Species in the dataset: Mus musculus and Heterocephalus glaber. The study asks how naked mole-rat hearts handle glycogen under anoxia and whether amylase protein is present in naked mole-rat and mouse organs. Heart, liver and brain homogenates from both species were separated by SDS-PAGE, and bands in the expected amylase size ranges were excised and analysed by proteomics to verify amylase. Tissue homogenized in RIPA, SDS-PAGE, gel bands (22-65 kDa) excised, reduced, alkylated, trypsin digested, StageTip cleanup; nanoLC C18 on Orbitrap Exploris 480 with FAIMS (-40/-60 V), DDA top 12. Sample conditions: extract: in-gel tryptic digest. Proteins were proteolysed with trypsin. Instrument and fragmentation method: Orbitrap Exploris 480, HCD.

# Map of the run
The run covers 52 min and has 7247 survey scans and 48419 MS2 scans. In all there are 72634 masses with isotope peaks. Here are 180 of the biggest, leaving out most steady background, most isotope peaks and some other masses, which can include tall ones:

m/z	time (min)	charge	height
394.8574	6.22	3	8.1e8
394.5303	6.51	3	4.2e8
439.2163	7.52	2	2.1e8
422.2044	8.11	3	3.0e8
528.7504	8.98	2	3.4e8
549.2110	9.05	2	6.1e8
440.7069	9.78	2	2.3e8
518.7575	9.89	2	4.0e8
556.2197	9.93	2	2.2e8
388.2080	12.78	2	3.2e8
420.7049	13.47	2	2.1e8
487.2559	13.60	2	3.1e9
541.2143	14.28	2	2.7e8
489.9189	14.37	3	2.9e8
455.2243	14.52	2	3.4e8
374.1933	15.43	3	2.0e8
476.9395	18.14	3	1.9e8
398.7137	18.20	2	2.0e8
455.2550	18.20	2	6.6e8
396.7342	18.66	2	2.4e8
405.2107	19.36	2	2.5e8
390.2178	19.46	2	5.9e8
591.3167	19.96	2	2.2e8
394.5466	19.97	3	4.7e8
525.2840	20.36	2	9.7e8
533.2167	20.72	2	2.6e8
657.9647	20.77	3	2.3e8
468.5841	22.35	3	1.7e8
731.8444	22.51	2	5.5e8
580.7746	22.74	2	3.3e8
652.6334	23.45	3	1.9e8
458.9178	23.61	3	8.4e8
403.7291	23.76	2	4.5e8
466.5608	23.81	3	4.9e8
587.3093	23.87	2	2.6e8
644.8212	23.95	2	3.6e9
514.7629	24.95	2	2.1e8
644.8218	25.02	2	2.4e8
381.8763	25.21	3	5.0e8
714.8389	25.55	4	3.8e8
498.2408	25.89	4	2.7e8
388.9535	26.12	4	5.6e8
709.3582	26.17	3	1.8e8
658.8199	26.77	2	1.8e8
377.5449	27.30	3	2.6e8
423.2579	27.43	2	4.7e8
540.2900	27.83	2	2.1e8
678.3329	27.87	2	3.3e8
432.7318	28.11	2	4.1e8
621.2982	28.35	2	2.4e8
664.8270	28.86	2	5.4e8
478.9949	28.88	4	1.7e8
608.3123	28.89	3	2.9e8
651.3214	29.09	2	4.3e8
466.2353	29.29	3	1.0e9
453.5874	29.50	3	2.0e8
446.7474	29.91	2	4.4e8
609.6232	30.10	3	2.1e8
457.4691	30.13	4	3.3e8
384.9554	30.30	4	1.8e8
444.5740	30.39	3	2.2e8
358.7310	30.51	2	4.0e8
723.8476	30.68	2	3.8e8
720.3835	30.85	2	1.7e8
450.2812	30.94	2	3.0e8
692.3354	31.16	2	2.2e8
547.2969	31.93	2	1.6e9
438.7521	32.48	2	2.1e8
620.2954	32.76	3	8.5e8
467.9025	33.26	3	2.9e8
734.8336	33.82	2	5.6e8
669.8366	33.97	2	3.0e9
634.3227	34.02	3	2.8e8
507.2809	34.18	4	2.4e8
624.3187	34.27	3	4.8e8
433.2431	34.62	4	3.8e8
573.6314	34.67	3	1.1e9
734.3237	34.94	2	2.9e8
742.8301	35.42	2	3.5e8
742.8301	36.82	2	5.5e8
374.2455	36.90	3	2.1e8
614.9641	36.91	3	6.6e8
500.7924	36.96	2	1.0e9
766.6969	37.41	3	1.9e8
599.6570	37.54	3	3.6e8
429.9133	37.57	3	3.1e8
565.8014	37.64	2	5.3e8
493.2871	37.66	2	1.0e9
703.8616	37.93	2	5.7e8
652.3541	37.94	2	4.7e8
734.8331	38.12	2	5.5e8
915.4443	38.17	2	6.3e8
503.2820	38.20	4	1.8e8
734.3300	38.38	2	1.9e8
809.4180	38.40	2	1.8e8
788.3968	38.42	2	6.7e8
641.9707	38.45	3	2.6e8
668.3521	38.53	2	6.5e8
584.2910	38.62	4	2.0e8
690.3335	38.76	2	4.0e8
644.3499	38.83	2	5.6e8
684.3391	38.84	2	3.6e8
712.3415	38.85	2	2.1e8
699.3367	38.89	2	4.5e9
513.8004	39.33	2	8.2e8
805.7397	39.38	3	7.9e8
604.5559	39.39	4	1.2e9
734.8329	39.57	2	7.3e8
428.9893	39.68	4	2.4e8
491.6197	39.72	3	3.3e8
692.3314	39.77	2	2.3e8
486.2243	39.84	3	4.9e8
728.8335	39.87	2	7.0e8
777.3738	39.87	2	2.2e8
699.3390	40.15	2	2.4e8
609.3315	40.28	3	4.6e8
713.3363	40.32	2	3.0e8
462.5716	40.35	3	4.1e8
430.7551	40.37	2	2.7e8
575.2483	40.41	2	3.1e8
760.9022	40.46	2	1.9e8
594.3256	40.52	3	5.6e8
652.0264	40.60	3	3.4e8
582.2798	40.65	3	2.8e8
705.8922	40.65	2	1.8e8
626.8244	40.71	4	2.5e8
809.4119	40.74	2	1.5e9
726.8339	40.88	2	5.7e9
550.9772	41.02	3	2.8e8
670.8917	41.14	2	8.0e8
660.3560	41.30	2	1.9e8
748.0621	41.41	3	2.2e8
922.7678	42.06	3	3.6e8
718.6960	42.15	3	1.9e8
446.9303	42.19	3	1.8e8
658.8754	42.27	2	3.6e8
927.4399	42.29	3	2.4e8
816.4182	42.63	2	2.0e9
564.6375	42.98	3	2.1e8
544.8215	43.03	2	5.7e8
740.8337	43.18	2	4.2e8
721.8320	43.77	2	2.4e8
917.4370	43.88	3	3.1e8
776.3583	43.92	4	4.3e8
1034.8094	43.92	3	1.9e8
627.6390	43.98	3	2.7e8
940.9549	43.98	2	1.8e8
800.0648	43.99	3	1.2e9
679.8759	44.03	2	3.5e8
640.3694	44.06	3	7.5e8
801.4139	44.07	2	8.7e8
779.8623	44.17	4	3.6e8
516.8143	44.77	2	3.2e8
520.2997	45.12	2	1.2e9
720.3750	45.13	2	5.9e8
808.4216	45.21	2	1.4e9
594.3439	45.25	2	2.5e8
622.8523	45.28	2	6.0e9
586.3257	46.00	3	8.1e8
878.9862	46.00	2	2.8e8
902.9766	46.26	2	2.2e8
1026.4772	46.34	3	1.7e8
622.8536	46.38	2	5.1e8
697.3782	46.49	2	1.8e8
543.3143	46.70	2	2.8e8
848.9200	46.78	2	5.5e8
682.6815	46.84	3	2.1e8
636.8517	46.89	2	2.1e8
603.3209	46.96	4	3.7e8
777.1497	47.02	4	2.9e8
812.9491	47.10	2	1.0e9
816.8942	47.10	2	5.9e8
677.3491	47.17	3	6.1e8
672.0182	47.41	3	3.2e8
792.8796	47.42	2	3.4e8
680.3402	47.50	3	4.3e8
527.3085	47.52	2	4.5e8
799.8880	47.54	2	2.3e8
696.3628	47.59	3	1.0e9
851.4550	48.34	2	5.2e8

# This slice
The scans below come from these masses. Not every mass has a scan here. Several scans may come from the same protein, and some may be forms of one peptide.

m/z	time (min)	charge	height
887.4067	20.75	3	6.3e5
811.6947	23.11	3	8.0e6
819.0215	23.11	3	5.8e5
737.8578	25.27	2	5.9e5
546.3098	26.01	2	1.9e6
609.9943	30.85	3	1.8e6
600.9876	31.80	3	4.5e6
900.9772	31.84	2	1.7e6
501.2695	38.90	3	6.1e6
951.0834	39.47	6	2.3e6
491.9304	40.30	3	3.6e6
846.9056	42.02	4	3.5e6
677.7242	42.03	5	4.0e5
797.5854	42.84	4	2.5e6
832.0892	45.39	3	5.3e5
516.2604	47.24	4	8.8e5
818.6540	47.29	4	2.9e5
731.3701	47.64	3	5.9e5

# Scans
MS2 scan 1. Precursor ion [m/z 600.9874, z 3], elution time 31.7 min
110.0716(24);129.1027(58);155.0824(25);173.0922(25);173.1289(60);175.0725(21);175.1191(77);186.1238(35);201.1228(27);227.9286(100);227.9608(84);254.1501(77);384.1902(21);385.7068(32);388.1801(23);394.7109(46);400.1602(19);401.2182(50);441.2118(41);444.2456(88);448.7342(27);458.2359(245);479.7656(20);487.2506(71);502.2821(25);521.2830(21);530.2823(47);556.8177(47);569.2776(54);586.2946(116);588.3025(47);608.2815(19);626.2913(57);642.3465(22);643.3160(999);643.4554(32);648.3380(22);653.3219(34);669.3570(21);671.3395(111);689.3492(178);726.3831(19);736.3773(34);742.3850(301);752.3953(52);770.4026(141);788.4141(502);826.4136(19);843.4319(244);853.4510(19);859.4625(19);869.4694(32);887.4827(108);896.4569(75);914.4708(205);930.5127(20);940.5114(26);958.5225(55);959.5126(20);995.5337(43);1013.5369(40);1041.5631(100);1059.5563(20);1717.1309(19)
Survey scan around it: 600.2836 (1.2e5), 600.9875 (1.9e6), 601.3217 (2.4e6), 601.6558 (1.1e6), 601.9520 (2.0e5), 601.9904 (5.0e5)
Putative IDs:
* DSGKVTTVVATVGQGPER [0.99]
Protein: Glycogen synthase kinase-3 alpha (Gsk3a, Q2NL51, Mus musculus)
What each peak is:
155.0824 → internal GP
173.0922 → internal AT
173.1289 → internal VT-CO
175.0725 → a2
175.1191 → y1
186.1238 → internal GK
201.1228 → internal VT
384.1902 → y3-NH3
385.7068 → b8-H2O++
388.1801 → b4
394.7109 → b8++
401.2182 → y3
441.2118 → y4-NH3
444.2456 → b9++
448.7342 → y9-H2O++
458.2359 → y4
479.7656 → b10++
487.2506 → b5
521.2830 → b11-H2O++
530.2823 → b11++
586.2946 → y5
588.3025 → b6
626.2913 → y6-NH3
643.3160 → y6
671.3395 → b7-H2O
689.3492 → b7
742.3850 → y7
770.4026 → b8-H2O
788.4141 → b8
826.4136 → y8-NH3
843.4319 → y8
869.4694 → b9-H2O
887.4827 → b9
896.4569 → y9-H2O
914.4708 → y9
940.5114 → b10-H2O
958.5225 → b10
995.5337 → y10-H2O
1013.5369 → y10
1041.5631 → b11-H2O

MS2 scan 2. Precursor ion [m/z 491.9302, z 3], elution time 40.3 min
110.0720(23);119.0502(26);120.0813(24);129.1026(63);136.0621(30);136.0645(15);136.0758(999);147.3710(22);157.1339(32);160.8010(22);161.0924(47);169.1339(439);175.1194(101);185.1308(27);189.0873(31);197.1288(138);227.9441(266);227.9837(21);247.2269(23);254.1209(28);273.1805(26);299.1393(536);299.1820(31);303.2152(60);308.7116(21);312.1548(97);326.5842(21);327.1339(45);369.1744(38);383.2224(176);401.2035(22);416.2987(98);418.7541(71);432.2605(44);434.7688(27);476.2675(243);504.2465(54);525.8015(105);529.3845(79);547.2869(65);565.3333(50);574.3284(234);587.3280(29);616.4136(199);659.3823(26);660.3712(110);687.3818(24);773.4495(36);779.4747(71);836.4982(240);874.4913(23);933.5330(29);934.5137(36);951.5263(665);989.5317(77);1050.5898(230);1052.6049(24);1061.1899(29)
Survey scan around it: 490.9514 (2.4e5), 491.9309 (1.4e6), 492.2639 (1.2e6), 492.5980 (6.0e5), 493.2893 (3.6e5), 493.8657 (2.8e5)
Putative IDs:
* YYPVDGYSLLKR [0.99]
Protein: Ankyrin repeat and sterile alpha motif domain containing 1B (Anks1b, S4R2H2, Mus musculus)
What each peak is:
136.0758 → imm(Y)
169.1339 → internal PV-CO
175.1194 → y1
197.1288 → internal PV
299.1393 → a2
303.2152 → y2
308.7116 → y5++
312.1548 → internal PVD
327.1339 → b2
369.1744 → internal PVDG
383.2224 → y10+++
416.2987 → y3
418.7541 → y7++
476.2675 → y8++
525.8015 → y9++
529.3845 → y4
574.3284 → y10++
616.4136 → y5
779.4747 → y6
836.4982 → y7
951.5263 → y8
1050.5898 → y9

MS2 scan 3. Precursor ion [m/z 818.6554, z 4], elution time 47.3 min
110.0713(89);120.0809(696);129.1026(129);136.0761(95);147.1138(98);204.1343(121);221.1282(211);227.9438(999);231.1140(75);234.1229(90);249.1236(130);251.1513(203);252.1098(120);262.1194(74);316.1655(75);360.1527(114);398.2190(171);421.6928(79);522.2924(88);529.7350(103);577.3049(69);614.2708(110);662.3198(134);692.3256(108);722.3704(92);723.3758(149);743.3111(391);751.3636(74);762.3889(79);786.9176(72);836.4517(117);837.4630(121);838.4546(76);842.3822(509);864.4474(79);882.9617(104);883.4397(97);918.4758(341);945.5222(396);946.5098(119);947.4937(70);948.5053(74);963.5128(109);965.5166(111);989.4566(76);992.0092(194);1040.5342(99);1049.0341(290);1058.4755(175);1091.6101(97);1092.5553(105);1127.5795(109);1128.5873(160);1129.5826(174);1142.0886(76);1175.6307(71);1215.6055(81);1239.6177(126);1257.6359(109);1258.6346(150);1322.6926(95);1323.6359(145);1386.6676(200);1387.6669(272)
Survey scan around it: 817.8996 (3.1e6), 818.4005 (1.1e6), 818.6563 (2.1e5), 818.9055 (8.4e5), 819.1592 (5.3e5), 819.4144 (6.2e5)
Putative IDs:
* NHYQAEVFSVNFAESEEAKKVINDFVEK [0.99]
Protein: Alpha-1-antitrypsin 1-5 (Serpina1e, Q00898, Mus musculus) (or a close relative)
What each peak is:
110.0713 → imm(H)
120.0809 → imm(F)
129.1026 → y1-H2O
136.0761 → imm(Y)
147.1138 → y1
234.1229 → internal NF-CO
252.1098 → b2
262.1194 → internal NF
421.6928 → b7++
522.2924 → y4
529.7350 → b9-H2O++
614.2708 → b5
743.3111 → b6
751.3636 → y6
842.3822 → b7
864.4474 → y7
882.9617 → y15++
918.4758 → y16++
963.5128 → y8
989.4566 → b8
992.0092 → y17++
1049.0341 → y18++
1058.4755 → b9-H2O
1091.6101 → y9
1142.0886 → y20++
1215.6055 → y21++

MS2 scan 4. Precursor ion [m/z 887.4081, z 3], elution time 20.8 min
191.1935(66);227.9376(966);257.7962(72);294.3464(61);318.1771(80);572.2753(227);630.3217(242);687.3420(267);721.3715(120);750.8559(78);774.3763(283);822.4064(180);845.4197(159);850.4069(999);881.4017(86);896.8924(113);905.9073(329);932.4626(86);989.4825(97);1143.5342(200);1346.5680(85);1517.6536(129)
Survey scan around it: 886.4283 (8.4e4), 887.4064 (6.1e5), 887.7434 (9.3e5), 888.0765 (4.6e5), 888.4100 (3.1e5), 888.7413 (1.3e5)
Putative IDs:
* ARTSSFAEPGGGGGGGGGGPGGSASGPGGTGGGK [0.90]
Protein: Glycogen synthase kinase-3 alpha (Gsk3a, Q2NL51, Mus musculus)
What each peak is:
318.1771 → y4
572.2753 → y15++
630.3217 → y8
687.3420 → y9
721.3715 → b7
774.3763 → y10
822.4064 → a8
845.4197 → y11
850.4069 → b8
881.4017 → precursor-H2O+++
896.8924 → y26-H2O++
905.9073 → y26++
1143.5342 → y15

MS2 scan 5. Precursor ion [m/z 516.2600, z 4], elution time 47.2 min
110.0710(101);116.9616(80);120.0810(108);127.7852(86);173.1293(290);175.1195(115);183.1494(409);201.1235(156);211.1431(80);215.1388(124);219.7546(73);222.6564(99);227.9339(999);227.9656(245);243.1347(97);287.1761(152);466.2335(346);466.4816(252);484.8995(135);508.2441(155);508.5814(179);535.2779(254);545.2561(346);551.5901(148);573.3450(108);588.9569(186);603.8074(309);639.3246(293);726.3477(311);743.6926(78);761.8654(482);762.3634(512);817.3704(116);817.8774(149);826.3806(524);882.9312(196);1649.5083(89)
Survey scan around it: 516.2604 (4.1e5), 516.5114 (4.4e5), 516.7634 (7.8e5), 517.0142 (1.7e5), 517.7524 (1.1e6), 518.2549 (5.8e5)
Putative IDs:
* LSPLEAC(pam)AHSFFDELRR [0.90]
Protein: Glycogen synthase kinase-3 alpha (Gsk3a, Q2NL51, Mus musculus)
What each peak is:
110.0710 → imm(H)
120.0810 → imm(F)
173.1293 → a2
175.1195 → y1
183.1494 → internal PL-CO
201.1235 → b2
211.1431 → internal PL
215.1388 → internal LE-CO
222.6564 → y3++
243.1347 → internal LE
287.1761 → y4++
466.2335 → y15++++
466.4816 → y15++++ isotope
508.2441 → y12+++
508.5814 → y12+++ isotope
535.2779 → y8++
573.3450 → y4
588.9569 → y14+++
603.8074 → y9++
639.3246 → y10++
726.3477 → y11++
761.8654 → y12++
762.3634 → y12++ isotope
817.8774 → y13-NH3++
826.3806 → y13++
882.9312 → y14++

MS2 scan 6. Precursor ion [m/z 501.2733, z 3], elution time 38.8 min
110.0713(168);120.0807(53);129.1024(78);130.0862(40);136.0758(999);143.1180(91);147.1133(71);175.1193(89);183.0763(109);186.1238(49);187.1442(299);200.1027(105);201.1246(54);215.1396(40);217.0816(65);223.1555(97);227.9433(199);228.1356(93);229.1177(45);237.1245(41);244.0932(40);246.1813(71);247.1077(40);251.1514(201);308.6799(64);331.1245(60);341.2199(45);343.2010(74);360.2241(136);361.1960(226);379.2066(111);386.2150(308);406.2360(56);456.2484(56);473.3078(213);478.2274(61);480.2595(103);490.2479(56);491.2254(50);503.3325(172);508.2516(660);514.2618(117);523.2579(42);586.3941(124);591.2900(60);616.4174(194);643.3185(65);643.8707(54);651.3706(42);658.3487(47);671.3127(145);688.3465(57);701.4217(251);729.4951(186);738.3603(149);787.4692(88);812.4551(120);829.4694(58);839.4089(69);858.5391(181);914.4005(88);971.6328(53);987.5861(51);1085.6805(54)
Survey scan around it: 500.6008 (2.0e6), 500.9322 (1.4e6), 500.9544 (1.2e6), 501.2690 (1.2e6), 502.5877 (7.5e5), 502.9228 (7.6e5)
Putative IDs:
* RFWPAIDDGLRR [0.40]
Protein: 5'-3' exonuclease PLD3 (Pld3, O35405, Mus musculus), if the peptide is right
What each peak is:
120.0807 → imm(F)
175.1193 → y1
308.6799 → y5++
386.2150 → b6++
490.2479 → b3
658.3487 → b5
Probably mixed in: HLQEYQDLLNVK, charge 3, m/z 500.60; its peaks: y1 147.1133, y2 246.1813, b2 251.1514, y3 360.2241, b3 379.2066, y4 473.3078, b4 508.2516, y5 586.3941, b5 671.3127, y6 701.4217, b7 914.4005

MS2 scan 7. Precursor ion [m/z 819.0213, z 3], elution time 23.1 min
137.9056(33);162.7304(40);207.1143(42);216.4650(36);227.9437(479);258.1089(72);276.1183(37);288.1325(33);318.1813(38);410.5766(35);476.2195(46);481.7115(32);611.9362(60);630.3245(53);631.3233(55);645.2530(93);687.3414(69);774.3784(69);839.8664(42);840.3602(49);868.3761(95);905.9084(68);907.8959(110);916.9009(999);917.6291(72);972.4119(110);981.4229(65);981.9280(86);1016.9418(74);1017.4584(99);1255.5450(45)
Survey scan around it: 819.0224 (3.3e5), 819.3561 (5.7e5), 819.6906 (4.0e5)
Putative IDs:
* TSSFAEPGGGGGGGGGGPGGSASGPGGTGGGK and a sodium ion in place of a proton (+21.982 Da), position not fixed by the fragments [0.40]
Protein: Glycogen synthase kinase-3 alpha (Gsk3a, Q2NL51, Mus musculus), if the peptide is right
What each peak is:
258.1089 → b3-H2O
276.1183 → b3
318.1813 → y4
476.2195 → b5-H2O
630.3245 → y8
645.2530 → b6
687.3414 → y9
774.3784 → y10
905.9084 → y26++
972.4119 → y27-H2O++
981.4229 → y27++
981.9280 → y27++ isotope
1016.9418 → y28++

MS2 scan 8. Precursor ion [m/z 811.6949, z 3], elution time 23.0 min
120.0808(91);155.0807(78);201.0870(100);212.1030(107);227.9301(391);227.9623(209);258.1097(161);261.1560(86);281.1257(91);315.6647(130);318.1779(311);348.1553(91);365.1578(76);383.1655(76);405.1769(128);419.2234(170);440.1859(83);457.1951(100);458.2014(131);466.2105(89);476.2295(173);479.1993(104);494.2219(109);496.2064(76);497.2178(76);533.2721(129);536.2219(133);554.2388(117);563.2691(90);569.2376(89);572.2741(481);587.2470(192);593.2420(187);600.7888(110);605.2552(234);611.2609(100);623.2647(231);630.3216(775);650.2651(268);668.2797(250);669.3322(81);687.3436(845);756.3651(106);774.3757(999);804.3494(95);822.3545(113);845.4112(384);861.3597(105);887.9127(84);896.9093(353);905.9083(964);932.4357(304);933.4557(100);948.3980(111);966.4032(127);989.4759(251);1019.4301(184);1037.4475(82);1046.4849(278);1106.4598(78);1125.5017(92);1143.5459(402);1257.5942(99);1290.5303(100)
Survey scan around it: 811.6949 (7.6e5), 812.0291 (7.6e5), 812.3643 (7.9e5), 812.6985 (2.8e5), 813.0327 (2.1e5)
Relative to scan 4, the neutral mass is about 227.14 Da lighter. Recurring here: that scan's y4, y8, y9, y10, y11, y15, y15++ and y26++. Shifted by that mass: that scan's b7 to 494.2219 (b5 here), b8 to 623.2647 (b6 here).
Putative IDs:
* TSSFAEPGGGGGGGGGGPGGSASGPGGTGGGK [0.99]
Protein: Glycogen synthase kinase-3 alpha (Gsk3a, Q2NL51, Mus musculus)
What each peak is:
120.0808 → imm(F)
155.0807 → internal PG
201.0870 → internal AE
212.1030 → internal PGG
258.1097 → b3-H2O
261.1560 → y3
315.6647 → y8++
318.1779 → y4
348.1553 → internal FAE
383.1655 → internal PGGGGG
405.1769 → b4-H2O
419.2234 → y5
494.2219 → b5
533.2721 → y7
563.2691 → y15-H2O++
572.2741 → y15++
600.7888 → y16++
605.2552 → b6-H2O
623.2647 → b6
630.3216 → y8
669.3322 → y9-H2O
687.3436 → y9
756.3651 → y10-H2O
774.3757 → y10
845.4112 → y11
896.9093 → y26-H2O++
905.9083 → y26++
932.4357 → y12
948.3980 → b11
989.4759 → y13
1046.4849 → y14
1143.5459 → y15
1257.5942 → y17
1290.5303 → b17

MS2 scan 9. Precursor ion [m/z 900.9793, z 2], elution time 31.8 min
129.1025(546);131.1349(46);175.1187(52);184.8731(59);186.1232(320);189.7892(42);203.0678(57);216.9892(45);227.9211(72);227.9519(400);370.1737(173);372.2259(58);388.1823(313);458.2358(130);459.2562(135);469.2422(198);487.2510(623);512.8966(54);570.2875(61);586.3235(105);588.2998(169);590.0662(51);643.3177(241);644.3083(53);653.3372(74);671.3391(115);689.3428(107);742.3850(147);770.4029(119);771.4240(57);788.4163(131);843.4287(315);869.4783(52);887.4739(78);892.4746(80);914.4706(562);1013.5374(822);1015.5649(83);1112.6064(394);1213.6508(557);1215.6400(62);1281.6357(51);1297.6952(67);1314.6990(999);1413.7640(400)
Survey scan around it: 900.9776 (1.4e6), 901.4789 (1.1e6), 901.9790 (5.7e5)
Same neutral mass as scan 1, at another charge and at about the same time. Shared peaks include scan 1's b9, y1, y4, y6, y7, y8, y9 and y10.
Putative IDs:
* DSGKVTTVVATVGQGPER [0.99]
Protein: Glycogen synthase kinase-3 alpha (Gsk3a, Q2NL51, Mus musculus)
What each peak is:
175.1187 → y1
186.1232 → internal GK
203.0678 → b2
370.1737 → b4-H2O
372.2259 → internal SGKV
388.1823 → b4
458.2358 → y4
459.2562 → a5
469.2422 → b5-H2O
487.2510 → b5
570.2875 → b6-H2O
588.2998 → b6
643.3177 → y6
671.3391 → b7-H2O
689.3428 → b7
742.3850 → y7
770.4029 → b8-H2O
771.4240 → y15++
788.4163 → b8
843.4287 → y8
869.4783 → b9-H2O
887.4739 → b9
892.4746 → precursor-NH3++
914.4706 → y9
1013.5374 → y10
1112.6064 → y11
1213.6508 → y12
1215.6400 → b13
1314.6990 → y13
1413.7640 → y14

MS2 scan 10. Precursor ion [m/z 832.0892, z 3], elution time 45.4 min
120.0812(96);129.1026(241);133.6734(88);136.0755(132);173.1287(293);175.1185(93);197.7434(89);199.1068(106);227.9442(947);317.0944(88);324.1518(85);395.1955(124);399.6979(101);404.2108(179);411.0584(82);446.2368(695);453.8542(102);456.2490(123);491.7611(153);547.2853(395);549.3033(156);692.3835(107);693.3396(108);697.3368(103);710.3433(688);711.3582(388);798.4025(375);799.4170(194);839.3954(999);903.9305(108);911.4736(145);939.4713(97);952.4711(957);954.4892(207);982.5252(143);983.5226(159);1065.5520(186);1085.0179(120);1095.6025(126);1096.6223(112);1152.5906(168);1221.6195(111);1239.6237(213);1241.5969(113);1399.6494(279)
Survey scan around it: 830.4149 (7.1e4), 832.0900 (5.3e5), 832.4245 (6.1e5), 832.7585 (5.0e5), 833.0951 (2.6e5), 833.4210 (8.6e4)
Putative IDs:
* SSKTPPEAIALC(cam)SSLLEYTPSSR [0.99]
Protein: Glycogen synthase kinase-3 alpha (Gsk3a, Q2NL51, Mus musculus)
What each peak is:
136.0755 → imm(Y)
175.1185 → y1
199.1068 → internal TP
399.6979 → b8++
404.2108 → b4
446.2368 → y4
456.2490 → b9++
491.7611 → b10++
547.2853 → y5
710.3433 → y6
798.4025 → b8
839.3954 → y7
911.4736 → b9
952.4711 → y8
982.5252 → b10
983.5226 → b10 isotope
1065.5520 → y9
1095.6025 → b11
1152.5906 → y10
1221.6195 → y11-H2O
1239.6237 → y11
1399.6494 → y12

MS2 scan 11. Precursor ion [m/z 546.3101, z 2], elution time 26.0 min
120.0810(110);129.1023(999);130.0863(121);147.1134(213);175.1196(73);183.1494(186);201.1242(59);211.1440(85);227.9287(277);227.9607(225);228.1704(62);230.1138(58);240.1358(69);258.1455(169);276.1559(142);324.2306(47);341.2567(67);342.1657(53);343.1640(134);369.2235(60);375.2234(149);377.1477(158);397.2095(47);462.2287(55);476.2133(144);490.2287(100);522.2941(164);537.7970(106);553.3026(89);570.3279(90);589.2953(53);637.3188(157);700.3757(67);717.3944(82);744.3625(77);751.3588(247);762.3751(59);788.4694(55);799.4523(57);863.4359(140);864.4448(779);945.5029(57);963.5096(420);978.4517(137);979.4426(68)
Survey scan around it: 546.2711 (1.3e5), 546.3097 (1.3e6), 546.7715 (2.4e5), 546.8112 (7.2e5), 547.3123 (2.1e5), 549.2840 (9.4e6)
Relative to scan 3, the neutral mass is about 2179.99 Da lighter. Shared peaks include that scan's y1, y4, y6, y7 and y8.
Putative IDs:
* KVINDFVEK [0.99]
Protein: Alpha-1-antitrypsin 1-5 (Serpina1e, Q00898, Mus musculus) (or a close relative)
What each peak is:
120.0810 → imm(F)
129.1023 → y1-H2O
130.0863 → y1-NH3
147.1134 → y1
211.1440 → b2-NH3
228.1704 → b2
258.1455 → y2-H2O
276.1559 → y2
324.2306 → b3-NH3
341.2567 → b3
343.1640 → internal IND
375.2234 → y3
377.1477 → internal NDF
476.2133 → internal NDFV
490.2287 → internal INDF
522.2941 → y4
537.7970 → precursor-NH3++
553.3026 → b5-NH3
570.3279 → b5
637.3188 → y5
700.3757 → b6-NH3
717.3944 → b6
751.3588 → y6
864.4448 → y7
945.5029 → b8
963.5096 → y8

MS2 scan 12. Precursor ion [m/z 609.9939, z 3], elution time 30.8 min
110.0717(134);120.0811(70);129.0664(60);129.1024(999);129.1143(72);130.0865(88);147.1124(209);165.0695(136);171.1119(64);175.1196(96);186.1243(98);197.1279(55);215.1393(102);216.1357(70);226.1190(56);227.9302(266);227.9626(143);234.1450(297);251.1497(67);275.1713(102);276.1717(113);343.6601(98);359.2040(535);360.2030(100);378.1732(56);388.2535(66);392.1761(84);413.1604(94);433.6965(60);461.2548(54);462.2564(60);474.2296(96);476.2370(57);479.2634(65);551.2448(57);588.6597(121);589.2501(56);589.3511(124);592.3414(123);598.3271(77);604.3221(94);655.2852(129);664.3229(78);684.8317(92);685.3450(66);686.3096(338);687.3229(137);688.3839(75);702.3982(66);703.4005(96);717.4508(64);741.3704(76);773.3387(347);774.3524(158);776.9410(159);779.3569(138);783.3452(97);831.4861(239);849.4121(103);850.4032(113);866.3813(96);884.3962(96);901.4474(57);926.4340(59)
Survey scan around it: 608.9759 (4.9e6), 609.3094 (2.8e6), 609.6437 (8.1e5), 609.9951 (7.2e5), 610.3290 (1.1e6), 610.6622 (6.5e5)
Putative IDs:
* M(ox)QHLEQTLNKELISK [0.99]
Protein: Alpha-1-antitrypsin 1-5 (Serpina1e, Q00898, Mus musculus) (or a close relative)
What each peak is:
110.0717 → imm(H)
129.1024 → y1-H2O
130.0865 → y1-NH3
147.1124 → y1
216.1357 → y2-H2O
234.1450 → y2
392.1761 → b6++
413.1604 → b3
433.6965 → b7-H2O++
588.6597 → precursor-CH4SO+++
589.3511 → y5
604.3221 → precursor-NH3+++
655.2852 → b5
684.8317 → b11++
717.4508 → y6
741.3704 → b12++
776.9410 → y13++
783.3452 → b6
831.4861 → y7
866.3813 → b7-H2O
884.3962 → b7
Probably mixed in: SGKYDLDFKSPDDPSR, charge 3, m/z 609.62; its peaks: y1 175.1196, y3 359.2040, y4 474.2296, b5 551.2448, y6 686.3096, y7 773.3387, b7 779.3569

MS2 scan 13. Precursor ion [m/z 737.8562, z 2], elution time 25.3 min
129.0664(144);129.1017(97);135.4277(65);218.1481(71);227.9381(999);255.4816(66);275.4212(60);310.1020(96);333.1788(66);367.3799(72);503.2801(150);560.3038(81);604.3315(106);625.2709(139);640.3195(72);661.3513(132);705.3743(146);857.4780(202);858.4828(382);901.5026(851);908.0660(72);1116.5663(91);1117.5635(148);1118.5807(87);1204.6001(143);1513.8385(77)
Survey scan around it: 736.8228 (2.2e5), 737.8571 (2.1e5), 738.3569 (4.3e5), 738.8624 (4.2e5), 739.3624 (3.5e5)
Putative IDs: not identified

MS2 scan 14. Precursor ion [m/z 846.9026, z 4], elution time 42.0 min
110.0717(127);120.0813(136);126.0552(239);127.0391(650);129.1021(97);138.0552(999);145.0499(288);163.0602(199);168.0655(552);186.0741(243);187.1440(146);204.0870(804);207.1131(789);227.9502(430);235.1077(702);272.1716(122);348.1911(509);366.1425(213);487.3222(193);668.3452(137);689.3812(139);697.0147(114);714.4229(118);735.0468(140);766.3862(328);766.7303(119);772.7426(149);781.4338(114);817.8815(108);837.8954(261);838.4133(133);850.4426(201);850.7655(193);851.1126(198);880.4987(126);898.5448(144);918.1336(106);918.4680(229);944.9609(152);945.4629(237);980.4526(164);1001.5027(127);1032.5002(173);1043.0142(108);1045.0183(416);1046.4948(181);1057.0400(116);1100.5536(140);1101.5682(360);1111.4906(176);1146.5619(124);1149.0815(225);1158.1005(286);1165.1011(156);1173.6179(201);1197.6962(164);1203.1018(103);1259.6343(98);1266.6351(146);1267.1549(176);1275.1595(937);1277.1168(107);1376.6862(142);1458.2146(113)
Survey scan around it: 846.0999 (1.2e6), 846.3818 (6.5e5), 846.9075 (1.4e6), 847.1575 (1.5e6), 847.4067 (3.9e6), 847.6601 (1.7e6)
Putative IDs:
* SFLLSLAALHDNHTHSDIQVK with an N-glycan of about 1038 Da, composition not settled [0.90]
Protein: 5'-3' exonuclease PLD3 (Pld3, O35405, Mus musculus)
What each peak is:
110.0717 → imm(H)
120.0813 → imm(F)
129.1021 → y1-H2O
138.0552 → HexNAc fragment
168.0655 → HexNAc-2H2O
186.0741 → HexNAc-H2O
204.0870 → HexNAc
207.1131 → a2
235.1077 → b2
348.1911 → b3
366.1425 → HexHexNAc
487.3222 → y4
689.3812 → y6
714.4229 → b7-H2O
850.4426 → Y1+++
898.5448 → b9-H2O
918.1336 → Y2+++
918.4680 → Y2+++ isotope
1100.5536 → b20++
1173.6179 → Y0++
1275.1595 → Y1++
1376.6862 → Y2++

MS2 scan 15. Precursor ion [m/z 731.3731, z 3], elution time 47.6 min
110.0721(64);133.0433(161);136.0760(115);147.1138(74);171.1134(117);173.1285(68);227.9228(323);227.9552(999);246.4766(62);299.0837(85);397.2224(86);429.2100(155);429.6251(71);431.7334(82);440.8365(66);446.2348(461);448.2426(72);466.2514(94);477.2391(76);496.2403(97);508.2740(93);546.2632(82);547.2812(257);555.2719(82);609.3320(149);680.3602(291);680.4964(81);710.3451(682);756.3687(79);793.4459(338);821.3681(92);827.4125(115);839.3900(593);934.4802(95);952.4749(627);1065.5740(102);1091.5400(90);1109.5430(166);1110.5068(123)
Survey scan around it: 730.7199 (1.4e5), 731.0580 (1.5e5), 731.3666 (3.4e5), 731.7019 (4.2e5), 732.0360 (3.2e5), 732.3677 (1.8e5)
Against scan 10, the neutral mass is about 302.15 Da lighter. Recurring here: that scan's y4, y5, y6, y7, y8 and y9. Moved by the same mass: scan 10's b9 to 609.3320 (b6 here), b11 to 793.4459 (b8 here).
Putative IDs:
* TPPEAIALC(cam)SSLLEYTPSSR [0.99]
Protein: Glycogen synthase kinase-3 alpha (Gsk3a, Q2NL51, Mus musculus)
What each peak is:
133.0433 → imm(C(cam))
136.0760 → imm(Y)
171.1134 → a2
429.2100 → y4-NH3
446.2348 → y4
496.2403 → b5
508.2740 → internal PPEAI
547.2812 → y5
609.3320 → b6
680.3602 → b7
710.3451 → y6
793.4459 → b8
821.3681 → y7-H2O
839.3900 → y7
952.4749 → y8
1065.5740 → y9
1109.5430 → b11-H2O

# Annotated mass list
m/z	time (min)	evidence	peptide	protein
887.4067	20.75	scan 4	ARTSSFAEPGGGGGGGGGGPGGSASGPGGTGGGK	Gsk3a
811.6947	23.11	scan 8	TSSFAEPGGGGGGGGGGPGGSASGPGGTGGGK	Gsk3a
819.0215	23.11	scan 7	TSSFAEPGGGGGGGGGGPGGSASGPGGTGGGK with a sodium ion in place of a proton (+21.982 Da); the site is not settled (only a guess)	Gsk3a, if the peptide is right
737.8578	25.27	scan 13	no label	-
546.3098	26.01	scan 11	KVINDFVEK	Serpina1e (or a close relative)
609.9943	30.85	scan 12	M(ox)QHLEQTLNKELISK	Serpina1e (or a close relative)
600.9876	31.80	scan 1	DSGKVTTVVATVGQGPER	Gsk3a
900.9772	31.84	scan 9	DSGKVTTVVATVGQGPER	Gsk3a
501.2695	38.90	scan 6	RFWPAIDDGLRR (only a guess)	Pld3, if the peptide is right
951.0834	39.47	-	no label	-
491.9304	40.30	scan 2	YYPVDGYSLLKR	Anks1b
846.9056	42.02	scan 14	SFLLSLAALHDNHTHSDIQVK plus an N-glycan near 1038 Da; its composition is open	Pld3
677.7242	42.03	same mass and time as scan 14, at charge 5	SFLLSLAALHDNHTHSDIQVK with an N-glycan of about 1038 Da, composition not settled	Pld3
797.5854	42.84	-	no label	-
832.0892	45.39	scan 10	SSKTPPEAIALC(cam)SSLLEYTPSSR	Gsk3a
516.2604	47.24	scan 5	LSPLEAC(pam)AHSFFDELRR	Gsk3a
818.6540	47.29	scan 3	NHYQAEVFSVNFAESEEAKKVINDFVEK	Serpina1e (or a close relative)
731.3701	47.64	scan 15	TPPEAIALC(cam)SSLLEYTPSSR	Gsk3a

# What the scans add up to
- Scans 1, 4, 5, 8, 9, 10 and 15: 6 peptides of Glycogen synthase kinase-3 alpha (Gsk3a, Q2NL51, Mus musculus). These scans cover residues 17-50, 96-113 and 370-409 of its 490 residues. Scan 7 may belong here too.
- Scans 3, 11 and 12: 3 peptides of Alpha-1-antitrypsin 1-5 (Serpina1e, Q00898, Mus musculus). These scans cover residues 154-181 and 278-292 of its 413 residues. Each could also come from a close relative.